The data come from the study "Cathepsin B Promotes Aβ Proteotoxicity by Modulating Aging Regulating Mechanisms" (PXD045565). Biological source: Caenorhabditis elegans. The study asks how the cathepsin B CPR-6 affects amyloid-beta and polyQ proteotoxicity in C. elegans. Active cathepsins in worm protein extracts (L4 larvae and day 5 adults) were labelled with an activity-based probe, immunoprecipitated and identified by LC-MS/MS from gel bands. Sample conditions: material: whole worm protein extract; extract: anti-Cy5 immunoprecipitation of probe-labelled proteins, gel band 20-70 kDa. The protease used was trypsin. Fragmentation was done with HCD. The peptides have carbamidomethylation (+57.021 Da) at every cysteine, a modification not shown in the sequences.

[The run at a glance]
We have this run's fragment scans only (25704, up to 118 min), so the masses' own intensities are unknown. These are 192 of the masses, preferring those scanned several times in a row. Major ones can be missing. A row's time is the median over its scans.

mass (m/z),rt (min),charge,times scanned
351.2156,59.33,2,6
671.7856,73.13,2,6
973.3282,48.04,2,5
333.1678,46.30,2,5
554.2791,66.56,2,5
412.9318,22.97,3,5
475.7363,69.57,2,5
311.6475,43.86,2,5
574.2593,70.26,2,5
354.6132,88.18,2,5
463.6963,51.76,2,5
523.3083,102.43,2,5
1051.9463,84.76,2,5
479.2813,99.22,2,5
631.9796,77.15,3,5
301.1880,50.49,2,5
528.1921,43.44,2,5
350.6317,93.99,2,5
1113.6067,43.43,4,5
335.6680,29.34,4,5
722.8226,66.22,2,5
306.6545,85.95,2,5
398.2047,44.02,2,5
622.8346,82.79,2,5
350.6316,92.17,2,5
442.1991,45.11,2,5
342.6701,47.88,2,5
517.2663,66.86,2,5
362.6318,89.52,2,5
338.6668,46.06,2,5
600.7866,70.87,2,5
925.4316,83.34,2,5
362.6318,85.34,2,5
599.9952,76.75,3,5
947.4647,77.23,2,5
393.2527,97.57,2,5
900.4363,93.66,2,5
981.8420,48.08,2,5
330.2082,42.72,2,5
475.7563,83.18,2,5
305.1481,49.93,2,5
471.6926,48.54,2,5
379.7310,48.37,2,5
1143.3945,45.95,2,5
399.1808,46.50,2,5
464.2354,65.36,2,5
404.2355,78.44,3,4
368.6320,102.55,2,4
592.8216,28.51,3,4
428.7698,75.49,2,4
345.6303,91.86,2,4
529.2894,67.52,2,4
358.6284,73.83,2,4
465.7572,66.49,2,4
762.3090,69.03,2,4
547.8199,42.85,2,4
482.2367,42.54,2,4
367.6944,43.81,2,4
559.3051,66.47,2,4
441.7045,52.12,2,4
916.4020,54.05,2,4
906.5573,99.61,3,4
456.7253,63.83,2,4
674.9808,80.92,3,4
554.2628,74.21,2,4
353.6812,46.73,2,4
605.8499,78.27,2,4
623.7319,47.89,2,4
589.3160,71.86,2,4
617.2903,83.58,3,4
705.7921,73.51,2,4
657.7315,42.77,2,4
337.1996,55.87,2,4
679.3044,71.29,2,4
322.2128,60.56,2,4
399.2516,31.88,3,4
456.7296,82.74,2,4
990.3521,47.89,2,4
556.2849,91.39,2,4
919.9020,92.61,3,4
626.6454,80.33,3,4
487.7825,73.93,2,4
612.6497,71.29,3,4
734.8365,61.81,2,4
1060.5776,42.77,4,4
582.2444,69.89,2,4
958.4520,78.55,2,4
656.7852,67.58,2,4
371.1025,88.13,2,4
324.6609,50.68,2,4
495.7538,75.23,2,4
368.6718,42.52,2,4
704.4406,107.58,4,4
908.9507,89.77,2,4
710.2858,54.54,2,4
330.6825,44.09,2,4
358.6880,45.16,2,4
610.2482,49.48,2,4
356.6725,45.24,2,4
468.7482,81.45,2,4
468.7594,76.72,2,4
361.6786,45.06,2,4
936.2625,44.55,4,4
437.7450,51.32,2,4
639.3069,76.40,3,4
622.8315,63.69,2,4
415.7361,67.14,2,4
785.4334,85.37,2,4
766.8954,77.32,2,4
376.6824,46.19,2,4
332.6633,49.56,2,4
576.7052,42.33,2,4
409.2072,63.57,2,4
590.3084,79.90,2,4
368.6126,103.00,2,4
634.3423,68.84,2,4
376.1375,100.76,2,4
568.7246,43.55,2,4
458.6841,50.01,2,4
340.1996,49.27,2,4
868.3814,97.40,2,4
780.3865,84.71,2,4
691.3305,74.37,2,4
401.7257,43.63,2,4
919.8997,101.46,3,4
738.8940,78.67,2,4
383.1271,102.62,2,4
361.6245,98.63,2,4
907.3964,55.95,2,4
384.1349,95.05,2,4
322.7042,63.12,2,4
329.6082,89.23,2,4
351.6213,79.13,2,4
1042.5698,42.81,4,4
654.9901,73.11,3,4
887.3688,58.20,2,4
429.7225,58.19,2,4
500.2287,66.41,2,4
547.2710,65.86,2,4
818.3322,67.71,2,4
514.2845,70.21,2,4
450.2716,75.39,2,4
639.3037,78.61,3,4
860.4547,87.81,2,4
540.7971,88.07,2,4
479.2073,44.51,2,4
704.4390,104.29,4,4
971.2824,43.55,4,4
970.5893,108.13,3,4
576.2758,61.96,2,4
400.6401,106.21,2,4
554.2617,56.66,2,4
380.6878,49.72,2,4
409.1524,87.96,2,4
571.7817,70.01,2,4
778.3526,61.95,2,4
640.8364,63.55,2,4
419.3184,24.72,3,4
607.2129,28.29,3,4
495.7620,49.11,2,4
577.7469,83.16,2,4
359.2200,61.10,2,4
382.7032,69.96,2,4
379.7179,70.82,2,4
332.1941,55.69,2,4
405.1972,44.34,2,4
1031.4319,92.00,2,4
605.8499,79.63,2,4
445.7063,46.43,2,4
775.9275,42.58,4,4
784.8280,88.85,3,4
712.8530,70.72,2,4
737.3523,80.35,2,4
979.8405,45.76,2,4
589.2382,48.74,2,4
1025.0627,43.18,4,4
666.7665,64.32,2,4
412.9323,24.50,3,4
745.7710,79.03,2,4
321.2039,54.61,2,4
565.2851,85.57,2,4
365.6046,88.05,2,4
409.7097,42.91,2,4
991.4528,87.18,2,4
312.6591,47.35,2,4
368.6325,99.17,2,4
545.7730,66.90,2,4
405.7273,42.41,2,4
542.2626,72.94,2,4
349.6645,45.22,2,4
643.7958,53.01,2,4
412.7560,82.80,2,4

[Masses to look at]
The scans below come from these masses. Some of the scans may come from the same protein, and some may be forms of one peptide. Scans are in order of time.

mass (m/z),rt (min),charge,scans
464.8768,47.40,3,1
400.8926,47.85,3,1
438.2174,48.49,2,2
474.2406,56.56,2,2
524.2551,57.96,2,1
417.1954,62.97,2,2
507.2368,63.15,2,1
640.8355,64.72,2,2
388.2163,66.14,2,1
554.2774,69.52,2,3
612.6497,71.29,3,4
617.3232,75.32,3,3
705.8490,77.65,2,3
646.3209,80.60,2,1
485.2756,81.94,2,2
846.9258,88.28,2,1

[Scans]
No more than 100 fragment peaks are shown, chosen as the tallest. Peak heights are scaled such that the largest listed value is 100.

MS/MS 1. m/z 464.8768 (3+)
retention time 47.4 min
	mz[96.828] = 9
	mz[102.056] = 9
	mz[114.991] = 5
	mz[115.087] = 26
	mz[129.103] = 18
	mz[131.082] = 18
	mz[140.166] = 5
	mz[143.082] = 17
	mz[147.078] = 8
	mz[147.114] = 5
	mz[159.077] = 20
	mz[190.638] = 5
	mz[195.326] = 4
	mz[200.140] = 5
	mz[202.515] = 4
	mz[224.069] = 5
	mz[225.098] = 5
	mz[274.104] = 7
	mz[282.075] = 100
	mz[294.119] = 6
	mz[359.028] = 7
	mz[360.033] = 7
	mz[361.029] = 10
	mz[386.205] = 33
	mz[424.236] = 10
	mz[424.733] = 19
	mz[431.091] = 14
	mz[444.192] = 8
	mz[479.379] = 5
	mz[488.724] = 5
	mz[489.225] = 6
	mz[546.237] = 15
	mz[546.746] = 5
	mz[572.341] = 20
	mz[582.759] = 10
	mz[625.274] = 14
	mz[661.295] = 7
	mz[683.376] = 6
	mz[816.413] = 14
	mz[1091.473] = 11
Peak identities: [(102.056, "immonium E"), (115.087, "a2"), (129.103, "y1-H2O"), (143.082, "b2"), (147.114, "y1"), (274.104, "int. SAD"), (488.724, "y8++"), (489.225, "y8++ M+1"), (546.237, "y9++"), (572.341, "y5"), (625.274, "y11++"), (683.376, "y6-H2O"), (816.413, "y7"), (1091.473, "y9")]
Rank 1: AASADCDEPEAKK isolated at M+1
How sure: 99%
Not ruled out: none found
From: Acidic leucine-rich nuclear phosphoprotein 32-related protein 2 (T19H12.2, O01615)

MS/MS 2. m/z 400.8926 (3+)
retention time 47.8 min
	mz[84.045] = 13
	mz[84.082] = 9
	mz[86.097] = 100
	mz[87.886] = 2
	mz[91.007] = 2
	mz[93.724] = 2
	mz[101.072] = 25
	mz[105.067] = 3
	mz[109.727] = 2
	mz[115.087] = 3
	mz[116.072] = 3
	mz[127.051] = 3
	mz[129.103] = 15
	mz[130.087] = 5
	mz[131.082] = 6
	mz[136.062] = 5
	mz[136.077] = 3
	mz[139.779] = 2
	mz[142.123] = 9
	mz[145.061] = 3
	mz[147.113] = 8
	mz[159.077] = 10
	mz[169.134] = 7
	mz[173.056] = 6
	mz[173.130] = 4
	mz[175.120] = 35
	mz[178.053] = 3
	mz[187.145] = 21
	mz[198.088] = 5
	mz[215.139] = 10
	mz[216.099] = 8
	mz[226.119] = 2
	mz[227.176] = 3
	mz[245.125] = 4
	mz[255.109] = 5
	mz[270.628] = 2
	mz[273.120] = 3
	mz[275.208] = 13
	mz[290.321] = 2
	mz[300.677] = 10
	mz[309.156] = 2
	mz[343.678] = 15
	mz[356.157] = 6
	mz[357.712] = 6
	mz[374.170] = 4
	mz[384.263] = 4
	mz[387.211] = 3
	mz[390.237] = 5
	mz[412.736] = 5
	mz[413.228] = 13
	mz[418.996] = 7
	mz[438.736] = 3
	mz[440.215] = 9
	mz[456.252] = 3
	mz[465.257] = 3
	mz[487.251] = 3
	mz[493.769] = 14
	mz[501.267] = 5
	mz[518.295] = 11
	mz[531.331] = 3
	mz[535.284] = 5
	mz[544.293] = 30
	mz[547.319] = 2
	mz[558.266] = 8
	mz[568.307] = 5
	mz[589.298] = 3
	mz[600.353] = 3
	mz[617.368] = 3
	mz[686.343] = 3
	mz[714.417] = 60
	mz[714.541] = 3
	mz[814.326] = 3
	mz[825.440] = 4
Peak identities: [(84.045, "immonium Q-NH3"), (84.082, "immonium K-NH3"), (86.097, "immonium L/I"), (101.072, "immonium Q"), (127.051, "int. GS-H2O"), (129.103, "y1-H2O"), (130.087, "y1-NH3"), (131.082, "int. TG-CO"), (145.061, "int. GS"), (147.113, "y1"), (159.077, "int. TG"), (187.145, "a2"), (198.088, "int. SQ-H2O"), (215.139, "b2"), (216.099, "int. SQ"), (226.119, "int. QP"), (255.109, "int. GSQ-H2O"), (273.120, "int. GSQ"), (275.208, "y2"), (357.712, "y6++"), (374.170, "int. TGSQ"), (390.237, "y3"), (412.736, "y7-H2O++"), (413.228, "y7-NH3++"), (440.215, "int. PVQD"), (456.252, "y8-H2O++"), (465.257, "y8++"), (487.251, "b5"), (493.769, "y9++"), (501.267, "y4-NH3"), (518.295, "y4"), (535.284, "y10-H2O++"), (544.293, "y10++"), (568.307, "int. PVQDK"), (617.368, "y5"), (714.417, "y6"), (825.440, "y7-NH3")]
Rank 1: ITGSQPVQDKK
How sure: 99%
Not ruled out: none found
From: RAB family (rab-1, Q9UAQ6)

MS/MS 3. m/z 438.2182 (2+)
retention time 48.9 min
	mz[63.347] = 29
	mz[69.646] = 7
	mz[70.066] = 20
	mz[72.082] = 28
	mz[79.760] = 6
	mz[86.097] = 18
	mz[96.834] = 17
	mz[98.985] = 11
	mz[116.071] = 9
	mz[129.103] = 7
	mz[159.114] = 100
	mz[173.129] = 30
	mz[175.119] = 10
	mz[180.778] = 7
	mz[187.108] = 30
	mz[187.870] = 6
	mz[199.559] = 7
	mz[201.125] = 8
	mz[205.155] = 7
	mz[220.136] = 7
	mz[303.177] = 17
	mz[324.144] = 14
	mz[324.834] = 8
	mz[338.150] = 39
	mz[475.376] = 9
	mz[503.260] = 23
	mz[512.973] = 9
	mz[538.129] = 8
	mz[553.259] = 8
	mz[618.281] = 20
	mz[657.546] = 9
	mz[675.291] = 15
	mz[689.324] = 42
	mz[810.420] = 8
Peak identities: [(72.082, "immonium V"), (159.114, "a2"), (175.119, "y1"), (187.108, "b2"), (303.177, "y2"), (503.260, "y4"), (618.281, "y5"), (689.324, "y6")]
Rank 1: SVADAEQR
How sure: 99%
Not ruled out: none found

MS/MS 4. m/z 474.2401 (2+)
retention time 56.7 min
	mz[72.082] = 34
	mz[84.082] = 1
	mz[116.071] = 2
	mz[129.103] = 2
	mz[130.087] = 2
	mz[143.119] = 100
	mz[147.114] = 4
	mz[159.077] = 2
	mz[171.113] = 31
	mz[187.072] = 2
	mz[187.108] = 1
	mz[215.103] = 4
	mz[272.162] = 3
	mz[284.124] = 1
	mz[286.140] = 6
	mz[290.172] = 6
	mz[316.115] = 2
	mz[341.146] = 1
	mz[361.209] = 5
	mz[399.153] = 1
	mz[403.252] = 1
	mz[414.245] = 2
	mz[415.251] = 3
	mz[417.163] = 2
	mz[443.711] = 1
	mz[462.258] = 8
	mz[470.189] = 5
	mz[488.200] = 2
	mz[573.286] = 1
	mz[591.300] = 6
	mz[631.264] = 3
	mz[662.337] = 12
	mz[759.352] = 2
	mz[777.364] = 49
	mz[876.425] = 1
Peak identities: [(72.082, "immonium V"), (84.082, "immonium K-NH3"), (129.103, "y1-H2O"), (130.087, "y1-NH3"), (143.119, "a2"), (147.114, "y1"), (159.077, "int. DA-CO"), (171.113, "b2"), (187.072, "int. DA"), (187.108, "int. VD-CO"), (215.103, "int. VD"), (272.162, "y2-H2O"), (286.140, "b3"), (290.172, "y2"), (316.115, "int. DAE"), (361.209, "y3"), (417.163, "int. DAET"), (462.258, "y4"), (573.286, "y5-H2O"), (591.300, "y5"), (662.337, "y6"), (759.352, "y7-H2O"), (777.364, "y7")]
Rank 1: AVDAETAE[Methyl]K
How sure: 90%
Not ruled out: none found
From: Immunoglobulin G-binding protein G (spg, P06654, Streptococcus sp.), a common contaminant

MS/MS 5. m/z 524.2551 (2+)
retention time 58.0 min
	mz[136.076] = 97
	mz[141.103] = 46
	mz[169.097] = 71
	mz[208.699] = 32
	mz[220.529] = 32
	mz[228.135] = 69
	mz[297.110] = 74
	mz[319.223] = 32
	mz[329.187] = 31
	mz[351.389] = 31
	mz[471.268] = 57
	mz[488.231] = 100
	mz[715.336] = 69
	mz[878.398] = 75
Peak identities: [(136.076, "immonium Y"), (141.103, "a2"), (169.097, "b2"), (471.268, "y4"), (488.231, "y8++"), (715.336, "y6"), (878.398, "y7")]
Rank 1: APYEDAPQR isolated at M+1
How sure: 99%
Not ruled out: none found
From: Protein-L-isoaspartate O-methyltransferase (pcm-1, Q27873)

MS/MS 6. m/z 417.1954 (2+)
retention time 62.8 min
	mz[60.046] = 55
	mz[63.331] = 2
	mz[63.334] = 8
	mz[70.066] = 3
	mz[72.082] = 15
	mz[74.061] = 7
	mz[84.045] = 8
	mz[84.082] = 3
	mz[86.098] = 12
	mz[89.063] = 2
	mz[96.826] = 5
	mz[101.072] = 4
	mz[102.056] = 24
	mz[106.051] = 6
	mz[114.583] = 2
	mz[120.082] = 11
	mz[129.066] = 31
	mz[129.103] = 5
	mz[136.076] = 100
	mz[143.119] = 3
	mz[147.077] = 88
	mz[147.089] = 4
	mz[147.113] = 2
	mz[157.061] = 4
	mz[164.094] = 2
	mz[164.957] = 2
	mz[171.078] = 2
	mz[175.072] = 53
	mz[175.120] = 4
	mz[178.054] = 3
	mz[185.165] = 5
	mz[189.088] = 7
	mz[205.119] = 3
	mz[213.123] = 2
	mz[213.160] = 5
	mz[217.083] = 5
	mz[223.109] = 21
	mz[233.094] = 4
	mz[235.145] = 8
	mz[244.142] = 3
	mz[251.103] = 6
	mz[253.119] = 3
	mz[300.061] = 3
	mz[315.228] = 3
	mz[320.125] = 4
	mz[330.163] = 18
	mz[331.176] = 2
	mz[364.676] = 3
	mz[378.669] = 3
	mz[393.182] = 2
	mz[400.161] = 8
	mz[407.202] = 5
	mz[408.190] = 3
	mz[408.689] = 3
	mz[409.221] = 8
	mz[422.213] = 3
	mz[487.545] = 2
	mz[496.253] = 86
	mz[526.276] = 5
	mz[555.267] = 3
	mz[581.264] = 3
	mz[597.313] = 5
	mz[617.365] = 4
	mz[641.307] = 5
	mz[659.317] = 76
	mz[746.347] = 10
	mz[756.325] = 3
Peak identities: [(60.046, "a1"), (106.051, "y1"), (120.082, "immonium F"), (136.076, "immonium Y"), (147.077, "a2"), (157.061, "b2-H2O"), (175.072, "b2"), (223.109, "int. SY-CO"), (233.094, "int. SY-H2O"), (244.142, "int. SR"), (251.103, "int. SY"), (253.119, "y2"), (320.125, "b3-H2O"), (330.163, "y5++"), (364.676, "b6++"), (408.190, "prec-H2O++"), (408.689, "prec-H2O++ M+1"), (409.221, "y3"), (496.253, "y4"), (641.307, "y5-H2O"), (659.317, "y5"), (746.347, "y6")]
Rank 1: SSYSRFS
How sure: 99%
Not ruled out: none found
From: Keratin, type I cytoskeletal 9 (KRT9, P35527, Homo sapiens) (or a close relative), a common contaminant

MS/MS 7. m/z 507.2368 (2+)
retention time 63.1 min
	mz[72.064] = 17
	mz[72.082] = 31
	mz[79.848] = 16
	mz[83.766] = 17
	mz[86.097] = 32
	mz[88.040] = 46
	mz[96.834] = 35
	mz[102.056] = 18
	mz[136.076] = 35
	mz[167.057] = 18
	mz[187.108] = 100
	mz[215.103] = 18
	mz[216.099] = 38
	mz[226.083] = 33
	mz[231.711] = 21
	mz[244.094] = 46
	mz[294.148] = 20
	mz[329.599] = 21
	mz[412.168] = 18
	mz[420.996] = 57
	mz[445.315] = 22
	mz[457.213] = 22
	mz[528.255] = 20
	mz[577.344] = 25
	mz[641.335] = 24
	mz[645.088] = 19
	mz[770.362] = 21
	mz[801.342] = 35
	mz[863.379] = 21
Peak identities: [(86.097, "immonium L/I"), (102.056, "immonium E"), (136.076, "immonium Y"), (216.099, "a2"), (226.083, "b2-H2O"), (244.094, "b2"), (294.148, "y2"), (457.213, "y3"), (528.255, "y4"), (641.335, "y5"), (770.362, "y6")]
Rank 1: NEELAYM[Oxidation]K
How sure: 99%
Not ruled out: none found

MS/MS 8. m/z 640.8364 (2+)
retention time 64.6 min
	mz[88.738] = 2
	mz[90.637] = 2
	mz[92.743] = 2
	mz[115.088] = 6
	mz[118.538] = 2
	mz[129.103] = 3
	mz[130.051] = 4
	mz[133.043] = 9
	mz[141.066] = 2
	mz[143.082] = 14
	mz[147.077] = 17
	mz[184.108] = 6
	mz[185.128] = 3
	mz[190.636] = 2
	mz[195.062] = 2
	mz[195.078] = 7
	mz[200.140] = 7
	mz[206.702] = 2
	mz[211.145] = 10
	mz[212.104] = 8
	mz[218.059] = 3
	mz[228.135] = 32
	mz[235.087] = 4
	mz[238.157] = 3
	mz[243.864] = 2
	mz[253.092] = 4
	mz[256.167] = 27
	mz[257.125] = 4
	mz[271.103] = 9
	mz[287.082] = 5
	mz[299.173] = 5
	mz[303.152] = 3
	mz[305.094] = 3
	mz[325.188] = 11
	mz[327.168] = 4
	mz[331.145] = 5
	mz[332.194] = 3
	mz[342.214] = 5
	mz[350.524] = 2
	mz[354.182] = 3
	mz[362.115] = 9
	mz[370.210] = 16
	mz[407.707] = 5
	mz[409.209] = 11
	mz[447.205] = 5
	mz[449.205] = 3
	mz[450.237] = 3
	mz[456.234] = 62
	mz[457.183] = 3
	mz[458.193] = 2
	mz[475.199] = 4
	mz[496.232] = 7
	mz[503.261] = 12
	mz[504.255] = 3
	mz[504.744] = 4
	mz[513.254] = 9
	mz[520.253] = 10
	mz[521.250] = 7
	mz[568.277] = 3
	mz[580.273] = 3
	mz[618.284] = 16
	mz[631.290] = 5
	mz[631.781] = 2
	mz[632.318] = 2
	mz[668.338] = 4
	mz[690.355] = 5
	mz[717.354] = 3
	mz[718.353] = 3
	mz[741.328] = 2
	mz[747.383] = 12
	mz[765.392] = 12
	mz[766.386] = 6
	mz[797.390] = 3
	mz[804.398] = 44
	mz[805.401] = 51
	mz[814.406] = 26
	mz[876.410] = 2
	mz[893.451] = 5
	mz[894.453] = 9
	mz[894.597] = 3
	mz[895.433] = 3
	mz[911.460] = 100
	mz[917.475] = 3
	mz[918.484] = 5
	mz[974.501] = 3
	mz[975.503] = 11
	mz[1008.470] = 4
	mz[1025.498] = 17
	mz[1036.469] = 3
Peak identities: [(115.088, "a2"), (130.051, "y1-NH3"), (143.082, "b2"), (147.077, "y1"), (184.108, "int. NP-CO"), (185.128, "int. AI"), (200.140, "int. IN-CO"), (212.104, "int. NP"), (228.135, "int. IN"), (238.157, "b3-H2O"), (256.167, "b3"), (299.173, "int. AIN"), (325.188, "int. INP"), (332.194, "y3"), (342.214, "a4"), (370.210, "b4"), (407.707, "y8++"), (409.209, "int. PPVN[Deamidated]"), (450.237, "b5-NH3"), (456.234, "y9++"), (503.261, "y5"), (504.744, "y10-NH3++"), (513.254, "y10++"), (580.273, "int. PPVN[Deamidated]GN"), (618.284, "y6"), (632.318, "prec-NH3++"), (717.354, "y7"), (797.390, "y8-NH3"), (814.406, "y8"), (911.460, "y9"), (1008.470, "y10-NH3"), (1025.498, "y10")]
Rank 1: AAINPPVN[Deamidated]GNGKQ
How sure: 98%
Not ruled out: none found
From: Glutathione S-transferase P (gst-1, P10299)

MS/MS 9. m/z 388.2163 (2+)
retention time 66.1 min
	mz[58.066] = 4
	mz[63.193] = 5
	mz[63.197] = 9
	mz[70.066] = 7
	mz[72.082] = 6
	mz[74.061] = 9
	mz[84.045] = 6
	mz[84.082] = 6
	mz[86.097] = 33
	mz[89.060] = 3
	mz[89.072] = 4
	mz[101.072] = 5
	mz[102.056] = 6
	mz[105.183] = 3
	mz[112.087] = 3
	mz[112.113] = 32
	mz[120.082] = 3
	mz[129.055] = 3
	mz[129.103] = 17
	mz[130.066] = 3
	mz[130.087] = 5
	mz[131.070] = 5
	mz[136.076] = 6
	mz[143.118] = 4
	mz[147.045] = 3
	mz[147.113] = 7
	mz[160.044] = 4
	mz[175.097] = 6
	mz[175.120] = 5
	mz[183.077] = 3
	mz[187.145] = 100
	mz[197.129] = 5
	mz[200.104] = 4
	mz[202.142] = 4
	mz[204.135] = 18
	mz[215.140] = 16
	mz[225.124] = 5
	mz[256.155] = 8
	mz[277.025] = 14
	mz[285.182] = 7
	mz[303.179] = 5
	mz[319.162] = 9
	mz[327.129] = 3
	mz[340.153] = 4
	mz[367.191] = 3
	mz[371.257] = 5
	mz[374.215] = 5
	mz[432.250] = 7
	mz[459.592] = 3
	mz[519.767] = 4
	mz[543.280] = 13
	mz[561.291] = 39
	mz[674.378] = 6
Peak identities: [(74.061, "a1"), (84.045, "immonium E-H2O"), (84.082, "immonium K-NH3"), (86.097, "immonium L/I"), (102.056, "immonium E"), (129.103, "y1-H2O"), (130.087, "y1-NH3"), (147.113, "y1"), (187.145, "a2"), (197.129, "b2-H2O"), (204.135, "y2"), (215.140, "b2"), (319.162, "y3"), (432.250, "y4"), (543.280, "y5-H2O"), (561.291, "y5"), (674.378, "y6")]
Rank 1: TIELDGK
How sure: 99%
Not ruled out: none found
From: RAB family (rab-1, Q9UAQ6)

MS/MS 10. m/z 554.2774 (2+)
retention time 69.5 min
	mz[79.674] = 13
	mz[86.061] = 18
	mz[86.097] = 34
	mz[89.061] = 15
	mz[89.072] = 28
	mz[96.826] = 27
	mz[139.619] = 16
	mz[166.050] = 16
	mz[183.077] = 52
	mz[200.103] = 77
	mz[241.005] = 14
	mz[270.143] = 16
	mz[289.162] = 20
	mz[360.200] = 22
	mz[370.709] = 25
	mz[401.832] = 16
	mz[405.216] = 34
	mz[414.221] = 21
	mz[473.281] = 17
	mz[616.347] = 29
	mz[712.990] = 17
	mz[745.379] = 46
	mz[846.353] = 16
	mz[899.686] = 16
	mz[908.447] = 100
Peak identities: [(86.097, "immonium L/I"), (183.077, "b2-NH3"), (200.103, "b2"), (289.162, "y2"), (360.200, "y3"), (473.281, "y4"), (616.347, "y5"), (745.379, "y6"), (908.447, "y7")]
Rank 1: AQYEE[Methyl]IANR
How sure: 85%
Not ruled out: none found
From: Keratin, type II cytoskeletal 5 (KRT5, P13647, Homo sapiens) (or a close relative), a common contaminant

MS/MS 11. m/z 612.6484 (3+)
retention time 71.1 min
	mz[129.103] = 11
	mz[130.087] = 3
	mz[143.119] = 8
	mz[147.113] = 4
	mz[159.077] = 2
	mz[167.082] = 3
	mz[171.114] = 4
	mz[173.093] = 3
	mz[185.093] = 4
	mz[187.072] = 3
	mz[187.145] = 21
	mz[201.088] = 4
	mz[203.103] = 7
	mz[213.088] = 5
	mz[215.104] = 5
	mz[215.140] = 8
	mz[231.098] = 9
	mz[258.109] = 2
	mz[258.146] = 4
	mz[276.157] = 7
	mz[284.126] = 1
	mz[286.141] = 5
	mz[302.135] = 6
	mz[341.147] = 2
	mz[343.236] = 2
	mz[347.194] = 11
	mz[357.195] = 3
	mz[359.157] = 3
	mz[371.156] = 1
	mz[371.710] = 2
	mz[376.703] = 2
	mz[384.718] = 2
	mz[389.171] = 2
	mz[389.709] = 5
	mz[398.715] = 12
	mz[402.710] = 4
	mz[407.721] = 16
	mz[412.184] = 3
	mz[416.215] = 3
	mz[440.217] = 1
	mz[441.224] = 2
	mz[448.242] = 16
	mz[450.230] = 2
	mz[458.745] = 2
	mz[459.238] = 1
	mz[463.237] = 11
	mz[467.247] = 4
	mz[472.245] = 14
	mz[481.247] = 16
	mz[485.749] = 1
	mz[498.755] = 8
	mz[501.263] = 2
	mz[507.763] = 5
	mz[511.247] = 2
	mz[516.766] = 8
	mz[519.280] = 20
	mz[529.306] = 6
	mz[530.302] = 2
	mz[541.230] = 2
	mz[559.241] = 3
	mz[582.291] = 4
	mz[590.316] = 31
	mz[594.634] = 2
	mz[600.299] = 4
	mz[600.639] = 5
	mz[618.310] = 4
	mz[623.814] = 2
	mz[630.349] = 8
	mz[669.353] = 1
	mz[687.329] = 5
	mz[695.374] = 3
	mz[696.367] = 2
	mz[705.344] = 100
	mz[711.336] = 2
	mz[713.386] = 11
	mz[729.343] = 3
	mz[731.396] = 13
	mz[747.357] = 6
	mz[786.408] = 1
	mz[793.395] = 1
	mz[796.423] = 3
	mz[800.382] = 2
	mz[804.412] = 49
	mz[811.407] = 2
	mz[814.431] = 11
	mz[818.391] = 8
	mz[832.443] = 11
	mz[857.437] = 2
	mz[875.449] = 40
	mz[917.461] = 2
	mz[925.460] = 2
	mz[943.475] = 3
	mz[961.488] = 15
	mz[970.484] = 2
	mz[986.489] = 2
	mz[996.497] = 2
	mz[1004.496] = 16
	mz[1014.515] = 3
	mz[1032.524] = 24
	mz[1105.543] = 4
Peak identities: [(129.103, "y1-H2O"), (130.087, "y1-NH3"), (143.119, "int. AV-CO"), (147.113, "y1"), (159.077, "int. GE-CO"), (171.114, "int. AV"), (173.093, "int. AT"), (185.093, "int. TT-H2O"), (187.072, "int. GE"), (187.145, "a2"), (201.088, "int. EA"), (203.103, "int. TT"), (213.088, "int. ET-H2O"), (215.104, "int. VD"), (215.140, "b2"), (231.098, "int. ET"), (258.109, "int. DAA"), (258.146, "y2-H2O"), (276.157, "y2"), (284.126, "int. TEA-H2O"), (286.141, "int. AVD"), (302.135, "int. TEA"), (343.236, "b3"), (347.194, "y3"), (357.195, "b7-H2O++"), (359.157, "int. DAAT"), (389.171, "int. GETT"), (402.710, "y8++"), (407.721, "b8-H2O++"), (416.215, "int. KGET"), (448.242, "y4"), (472.245, "b9-H2O++"), (481.247, "b9++"), (507.763, "b10-H2O++"), (516.766, "b10++"), (519.280, "y5"), (529.306, "b5"), (590.316, "y6"), (623.814, "b12++"), (630.349, "b6"), (687.329, "y7-H2O"), (705.344, "y7"), (713.386, "b7-H2O"), (731.396, "b7"), (747.357, "y15++"), (786.408, "y8-H2O"), (804.412, "y8"), (811.407, "y16++"), (814.431, "b8-H2O"), (832.443, "b8"), (857.437, "y9-H2O"), (875.449, "y9"), (943.475, "b9-H2O"), (961.488, "b9"), (986.489, "y10-H2O"), (1004.496, "y10"), (1014.515, "b10-H2O"), (1032.524, "b10"), (1105.543, "y11")]
Rank 1: TLKGETTTEAVDAATAEK
How sure: 99%
Not ruled out: none found
From: Immunoglobulin G-binding protein G (spg, P06654, Streptococcus sp.), a common contaminant

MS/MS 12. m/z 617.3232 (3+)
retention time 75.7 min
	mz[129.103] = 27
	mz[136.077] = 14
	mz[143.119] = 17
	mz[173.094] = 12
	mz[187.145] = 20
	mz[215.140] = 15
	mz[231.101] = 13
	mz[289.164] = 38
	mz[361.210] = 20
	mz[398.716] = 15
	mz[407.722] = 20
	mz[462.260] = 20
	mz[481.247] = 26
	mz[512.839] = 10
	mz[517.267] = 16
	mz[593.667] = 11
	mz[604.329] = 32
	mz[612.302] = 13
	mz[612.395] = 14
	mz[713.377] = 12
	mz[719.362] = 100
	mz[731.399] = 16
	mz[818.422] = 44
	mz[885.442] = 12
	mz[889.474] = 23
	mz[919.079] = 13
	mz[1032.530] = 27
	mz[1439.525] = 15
Peak identities: [(129.103, "y1-H2O"), (173.094, "int. AT"), (187.145, "a2"), (215.140, "b2"), (231.101, "int. ET"), (361.210, "y3"), (407.722, "b8-H2O++"), (462.260, "y4"), (481.247, "b9++"), (604.329, "y6"), (713.377, "b7-H2O"), (719.362, "y7"), (731.399, "b7"), (818.422, "y8"), (889.474, "y9"), (1032.530, "b10")]
Rank 1: TLKGETTTEAVDAATAE[Methyl]K
How sure: 40%
Not ruled out: none found
From: Immunoglobulin G-binding protein G (spg, P06654, Streptococcus sp.), a common contaminant, if the peptide is right

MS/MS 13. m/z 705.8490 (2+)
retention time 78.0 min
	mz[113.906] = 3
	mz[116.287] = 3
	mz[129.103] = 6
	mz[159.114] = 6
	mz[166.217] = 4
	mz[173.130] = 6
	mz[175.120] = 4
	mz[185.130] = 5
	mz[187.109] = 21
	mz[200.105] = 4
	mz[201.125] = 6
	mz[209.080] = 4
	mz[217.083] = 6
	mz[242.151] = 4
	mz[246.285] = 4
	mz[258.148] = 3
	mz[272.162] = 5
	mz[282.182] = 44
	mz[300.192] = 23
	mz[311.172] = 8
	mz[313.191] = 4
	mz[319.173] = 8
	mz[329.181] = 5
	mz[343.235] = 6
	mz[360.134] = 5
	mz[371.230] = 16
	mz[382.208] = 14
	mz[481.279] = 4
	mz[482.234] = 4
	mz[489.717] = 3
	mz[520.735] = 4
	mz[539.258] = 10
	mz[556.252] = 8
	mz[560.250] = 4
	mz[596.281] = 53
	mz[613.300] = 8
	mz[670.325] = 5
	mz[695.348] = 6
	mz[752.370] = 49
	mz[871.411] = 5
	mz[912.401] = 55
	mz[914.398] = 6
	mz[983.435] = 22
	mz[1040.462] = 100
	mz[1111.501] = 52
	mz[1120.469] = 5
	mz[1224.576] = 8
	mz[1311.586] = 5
Peak identities: [(159.114, "a2"), (173.130, "int. SL-CO"), (175.120, "y1"), (185.130, "int. LA"), (187.109, "b2"), (200.105, "int. AGA"), (201.125, "int. SL"), (242.151, "int. LAG"), (272.162, "int. SLA"), (282.182, "b3-H2O"), (300.192, "b3"), (319.173, "y3"), (329.181, "int. SLAG"), (343.235, "a4"), (360.134, "int. AGAC"), (371.230, "b4"), (481.279, "b6-H2O"), (482.234, "y4"), (520.735, "y11++"), (539.258, "y5"), (556.252, "y12++"), (596.281, "y6"), (695.348, "y7"), (752.370, "y8"), (912.401, "y9"), (983.435, "y10"), (1040.462, "y11"), (1111.501, "y12"), (1224.576, "y13")]
Rank 1: VSLAGACGVGGYGSR
How sure: 99%
Not ruled out: none found
From: Keratin, type II cytoskeletal 5 (KRT5, P13647, Homo sapiens) (or a close relative), a common contaminant

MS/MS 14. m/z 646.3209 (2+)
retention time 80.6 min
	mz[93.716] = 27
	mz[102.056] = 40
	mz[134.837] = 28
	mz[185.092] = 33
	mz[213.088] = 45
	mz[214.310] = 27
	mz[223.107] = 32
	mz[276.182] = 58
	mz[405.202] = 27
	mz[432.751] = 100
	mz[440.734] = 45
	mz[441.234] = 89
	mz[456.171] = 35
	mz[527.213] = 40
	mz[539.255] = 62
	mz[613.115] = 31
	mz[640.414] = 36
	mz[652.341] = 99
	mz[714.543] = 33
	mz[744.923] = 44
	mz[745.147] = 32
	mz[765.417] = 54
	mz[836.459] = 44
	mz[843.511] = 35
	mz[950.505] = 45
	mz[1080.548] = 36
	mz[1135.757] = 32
Peak identities: [(102.056, "immonium E"), (185.092, "a2"), (213.088, "b2"), (456.171, "b4"), (527.213, "b5"), (539.255, "y4"), (652.341, "y5"), (765.417, "y6"), (836.459, "y7"), (950.505, "y8")]
Rank 1: DPENAILYSNR
How sure: 99%
Not ruled out: none found
From: Stress-induced-phosphoprotein 1 (sti-1, O16259)

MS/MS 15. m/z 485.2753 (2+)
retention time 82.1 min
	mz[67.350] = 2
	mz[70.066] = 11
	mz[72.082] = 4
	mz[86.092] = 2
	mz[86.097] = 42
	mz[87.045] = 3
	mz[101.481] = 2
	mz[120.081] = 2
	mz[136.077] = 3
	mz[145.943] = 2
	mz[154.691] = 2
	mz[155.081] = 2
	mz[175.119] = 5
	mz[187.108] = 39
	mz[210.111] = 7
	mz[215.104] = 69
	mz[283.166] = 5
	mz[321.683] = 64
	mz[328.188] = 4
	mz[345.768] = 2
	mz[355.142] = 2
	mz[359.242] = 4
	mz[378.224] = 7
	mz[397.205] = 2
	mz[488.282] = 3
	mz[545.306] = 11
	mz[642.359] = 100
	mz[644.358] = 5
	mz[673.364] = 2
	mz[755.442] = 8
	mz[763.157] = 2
Peak identities: [(70.066, "immonium P"), (72.082, "immonium V"), (86.097, "immonium L/I"), (155.081, "int. PG"), (175.119, "y1"), (187.108, "a2"), (215.104, "b2"), (321.683, "y6++"), (328.188, "b3"), (359.242, "y3"), (378.224, "y7++"), (488.282, "y4"), (545.306, "y5"), (642.359, "y6"), (755.442, "y7")]
Rank 1: DVLPGELAR
How sure: 99%
Not ruled out: none found
From: Glutathione S-transferase P (gst-1, P10299)

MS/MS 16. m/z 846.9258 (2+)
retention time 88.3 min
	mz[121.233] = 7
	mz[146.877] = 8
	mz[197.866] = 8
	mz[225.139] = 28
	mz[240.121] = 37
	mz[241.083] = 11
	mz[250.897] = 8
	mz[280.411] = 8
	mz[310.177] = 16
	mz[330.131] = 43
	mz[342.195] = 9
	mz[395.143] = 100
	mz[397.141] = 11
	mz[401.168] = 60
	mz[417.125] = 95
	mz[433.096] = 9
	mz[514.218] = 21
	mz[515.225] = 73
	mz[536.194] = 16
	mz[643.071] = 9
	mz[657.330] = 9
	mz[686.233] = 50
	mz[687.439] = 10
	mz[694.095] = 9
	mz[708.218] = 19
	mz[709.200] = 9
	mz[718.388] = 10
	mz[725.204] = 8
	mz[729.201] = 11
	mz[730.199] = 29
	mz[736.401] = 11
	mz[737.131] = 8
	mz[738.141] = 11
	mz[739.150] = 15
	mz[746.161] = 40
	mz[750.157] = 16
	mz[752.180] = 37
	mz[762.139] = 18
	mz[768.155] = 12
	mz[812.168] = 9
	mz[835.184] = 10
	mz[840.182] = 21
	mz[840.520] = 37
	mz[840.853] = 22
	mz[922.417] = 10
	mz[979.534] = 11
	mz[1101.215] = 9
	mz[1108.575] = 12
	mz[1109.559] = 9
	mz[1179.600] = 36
Peak identities: [(241.083, "b2-H2O"), (310.177, "y2"), (330.131, "b3"), (401.168, "b4"), (736.401, "y7"), (979.534, "y9"), (1108.575, "y10"), (1109.559, "b11-H2O"), (1179.600, "y11")]
Rank 1: [Acetyl]-TDAAIAEKDLGNAAYK
How sure: 90%
Not ruled out: none found
From: Stress-induced-phosphoprotein 1 (sti-1, O16259)

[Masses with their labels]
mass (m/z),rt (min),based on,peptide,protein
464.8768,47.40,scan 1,AASADCDEPEAKK isolated at M+1,T19H12.2
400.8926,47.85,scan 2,ITGSQPVQDKK,rab-1
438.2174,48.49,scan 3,SVADAEQR,-
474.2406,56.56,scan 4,AVDAETAE[Methyl]K,"spg of Streptococcus sp., a contaminant"
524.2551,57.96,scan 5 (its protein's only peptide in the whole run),APYEDAPQR isolated at M+1,pcm-1 (rests on one peptide)
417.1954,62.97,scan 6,SSYSRFS,"KRT9 of Homo sapiens (or a close relative), a contaminant"
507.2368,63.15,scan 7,NEELAYM[Oxidation]K,-
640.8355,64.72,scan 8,AAINPPVN[Deamidated]GNGKQ,gst-1
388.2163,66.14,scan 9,TIELDGK,rab-1
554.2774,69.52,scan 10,AQYEE[Methyl]IANR,"KRT5 of Homo sapiens (or a close relative), a contaminant"
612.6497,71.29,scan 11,TLKGETTTEAVDAATAEK,"spg of Streptococcus sp., a contaminant"
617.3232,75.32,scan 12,TLKGETTTEAVDAATAE[Methyl]K (only a guess),"spg of Streptococcus sp., a contaminant, if the peptide is right"
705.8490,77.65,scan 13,VSLAGACGVGGYGSR,"KRT5 of Homo sapiens (or a close relative), a contaminant"
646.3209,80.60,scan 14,DPENAILYSNR,sti-1
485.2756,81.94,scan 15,DVLPGELAR,gst-1
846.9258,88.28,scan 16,[Acetyl]-TDAAIAEKDLGNAAYK,sti-1

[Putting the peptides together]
- Scans 2 and 9: 2 peptides of RAB family (rab-1, Q9UAQ6). These scans cover residues 52-58 and 190-200 of its 205 residues.
- Scans 4 and 11: 2 peptides of Immunoglobulin G-binding protein G (spg, P06654, Streptococcus sp.), a common contaminant. These scans cover residues 237-254 and 316-324 of its 448 residues. Scan 12 may belong here too.
- Scans 8 and 15: 2 peptides of Glutathione S-transferase P (gst-1, P10299). These scans cover residues 119-127 and 196-208 of its 208 residues.
- Scans 10 and 13: 2 peptides of Keratin, type II cytoskeletal 5 (KRT5, P13647, Homo sapiens), a common contaminant. These scans cover residues 49-63 and 344-352 of its 590 residues.
- Scans 14 and 16: 2 peptides of Stress-induced-phosphoprotein 1 (sti-1, O16259). These scans cover residues 2-17 and 170-180 of its 320 residues.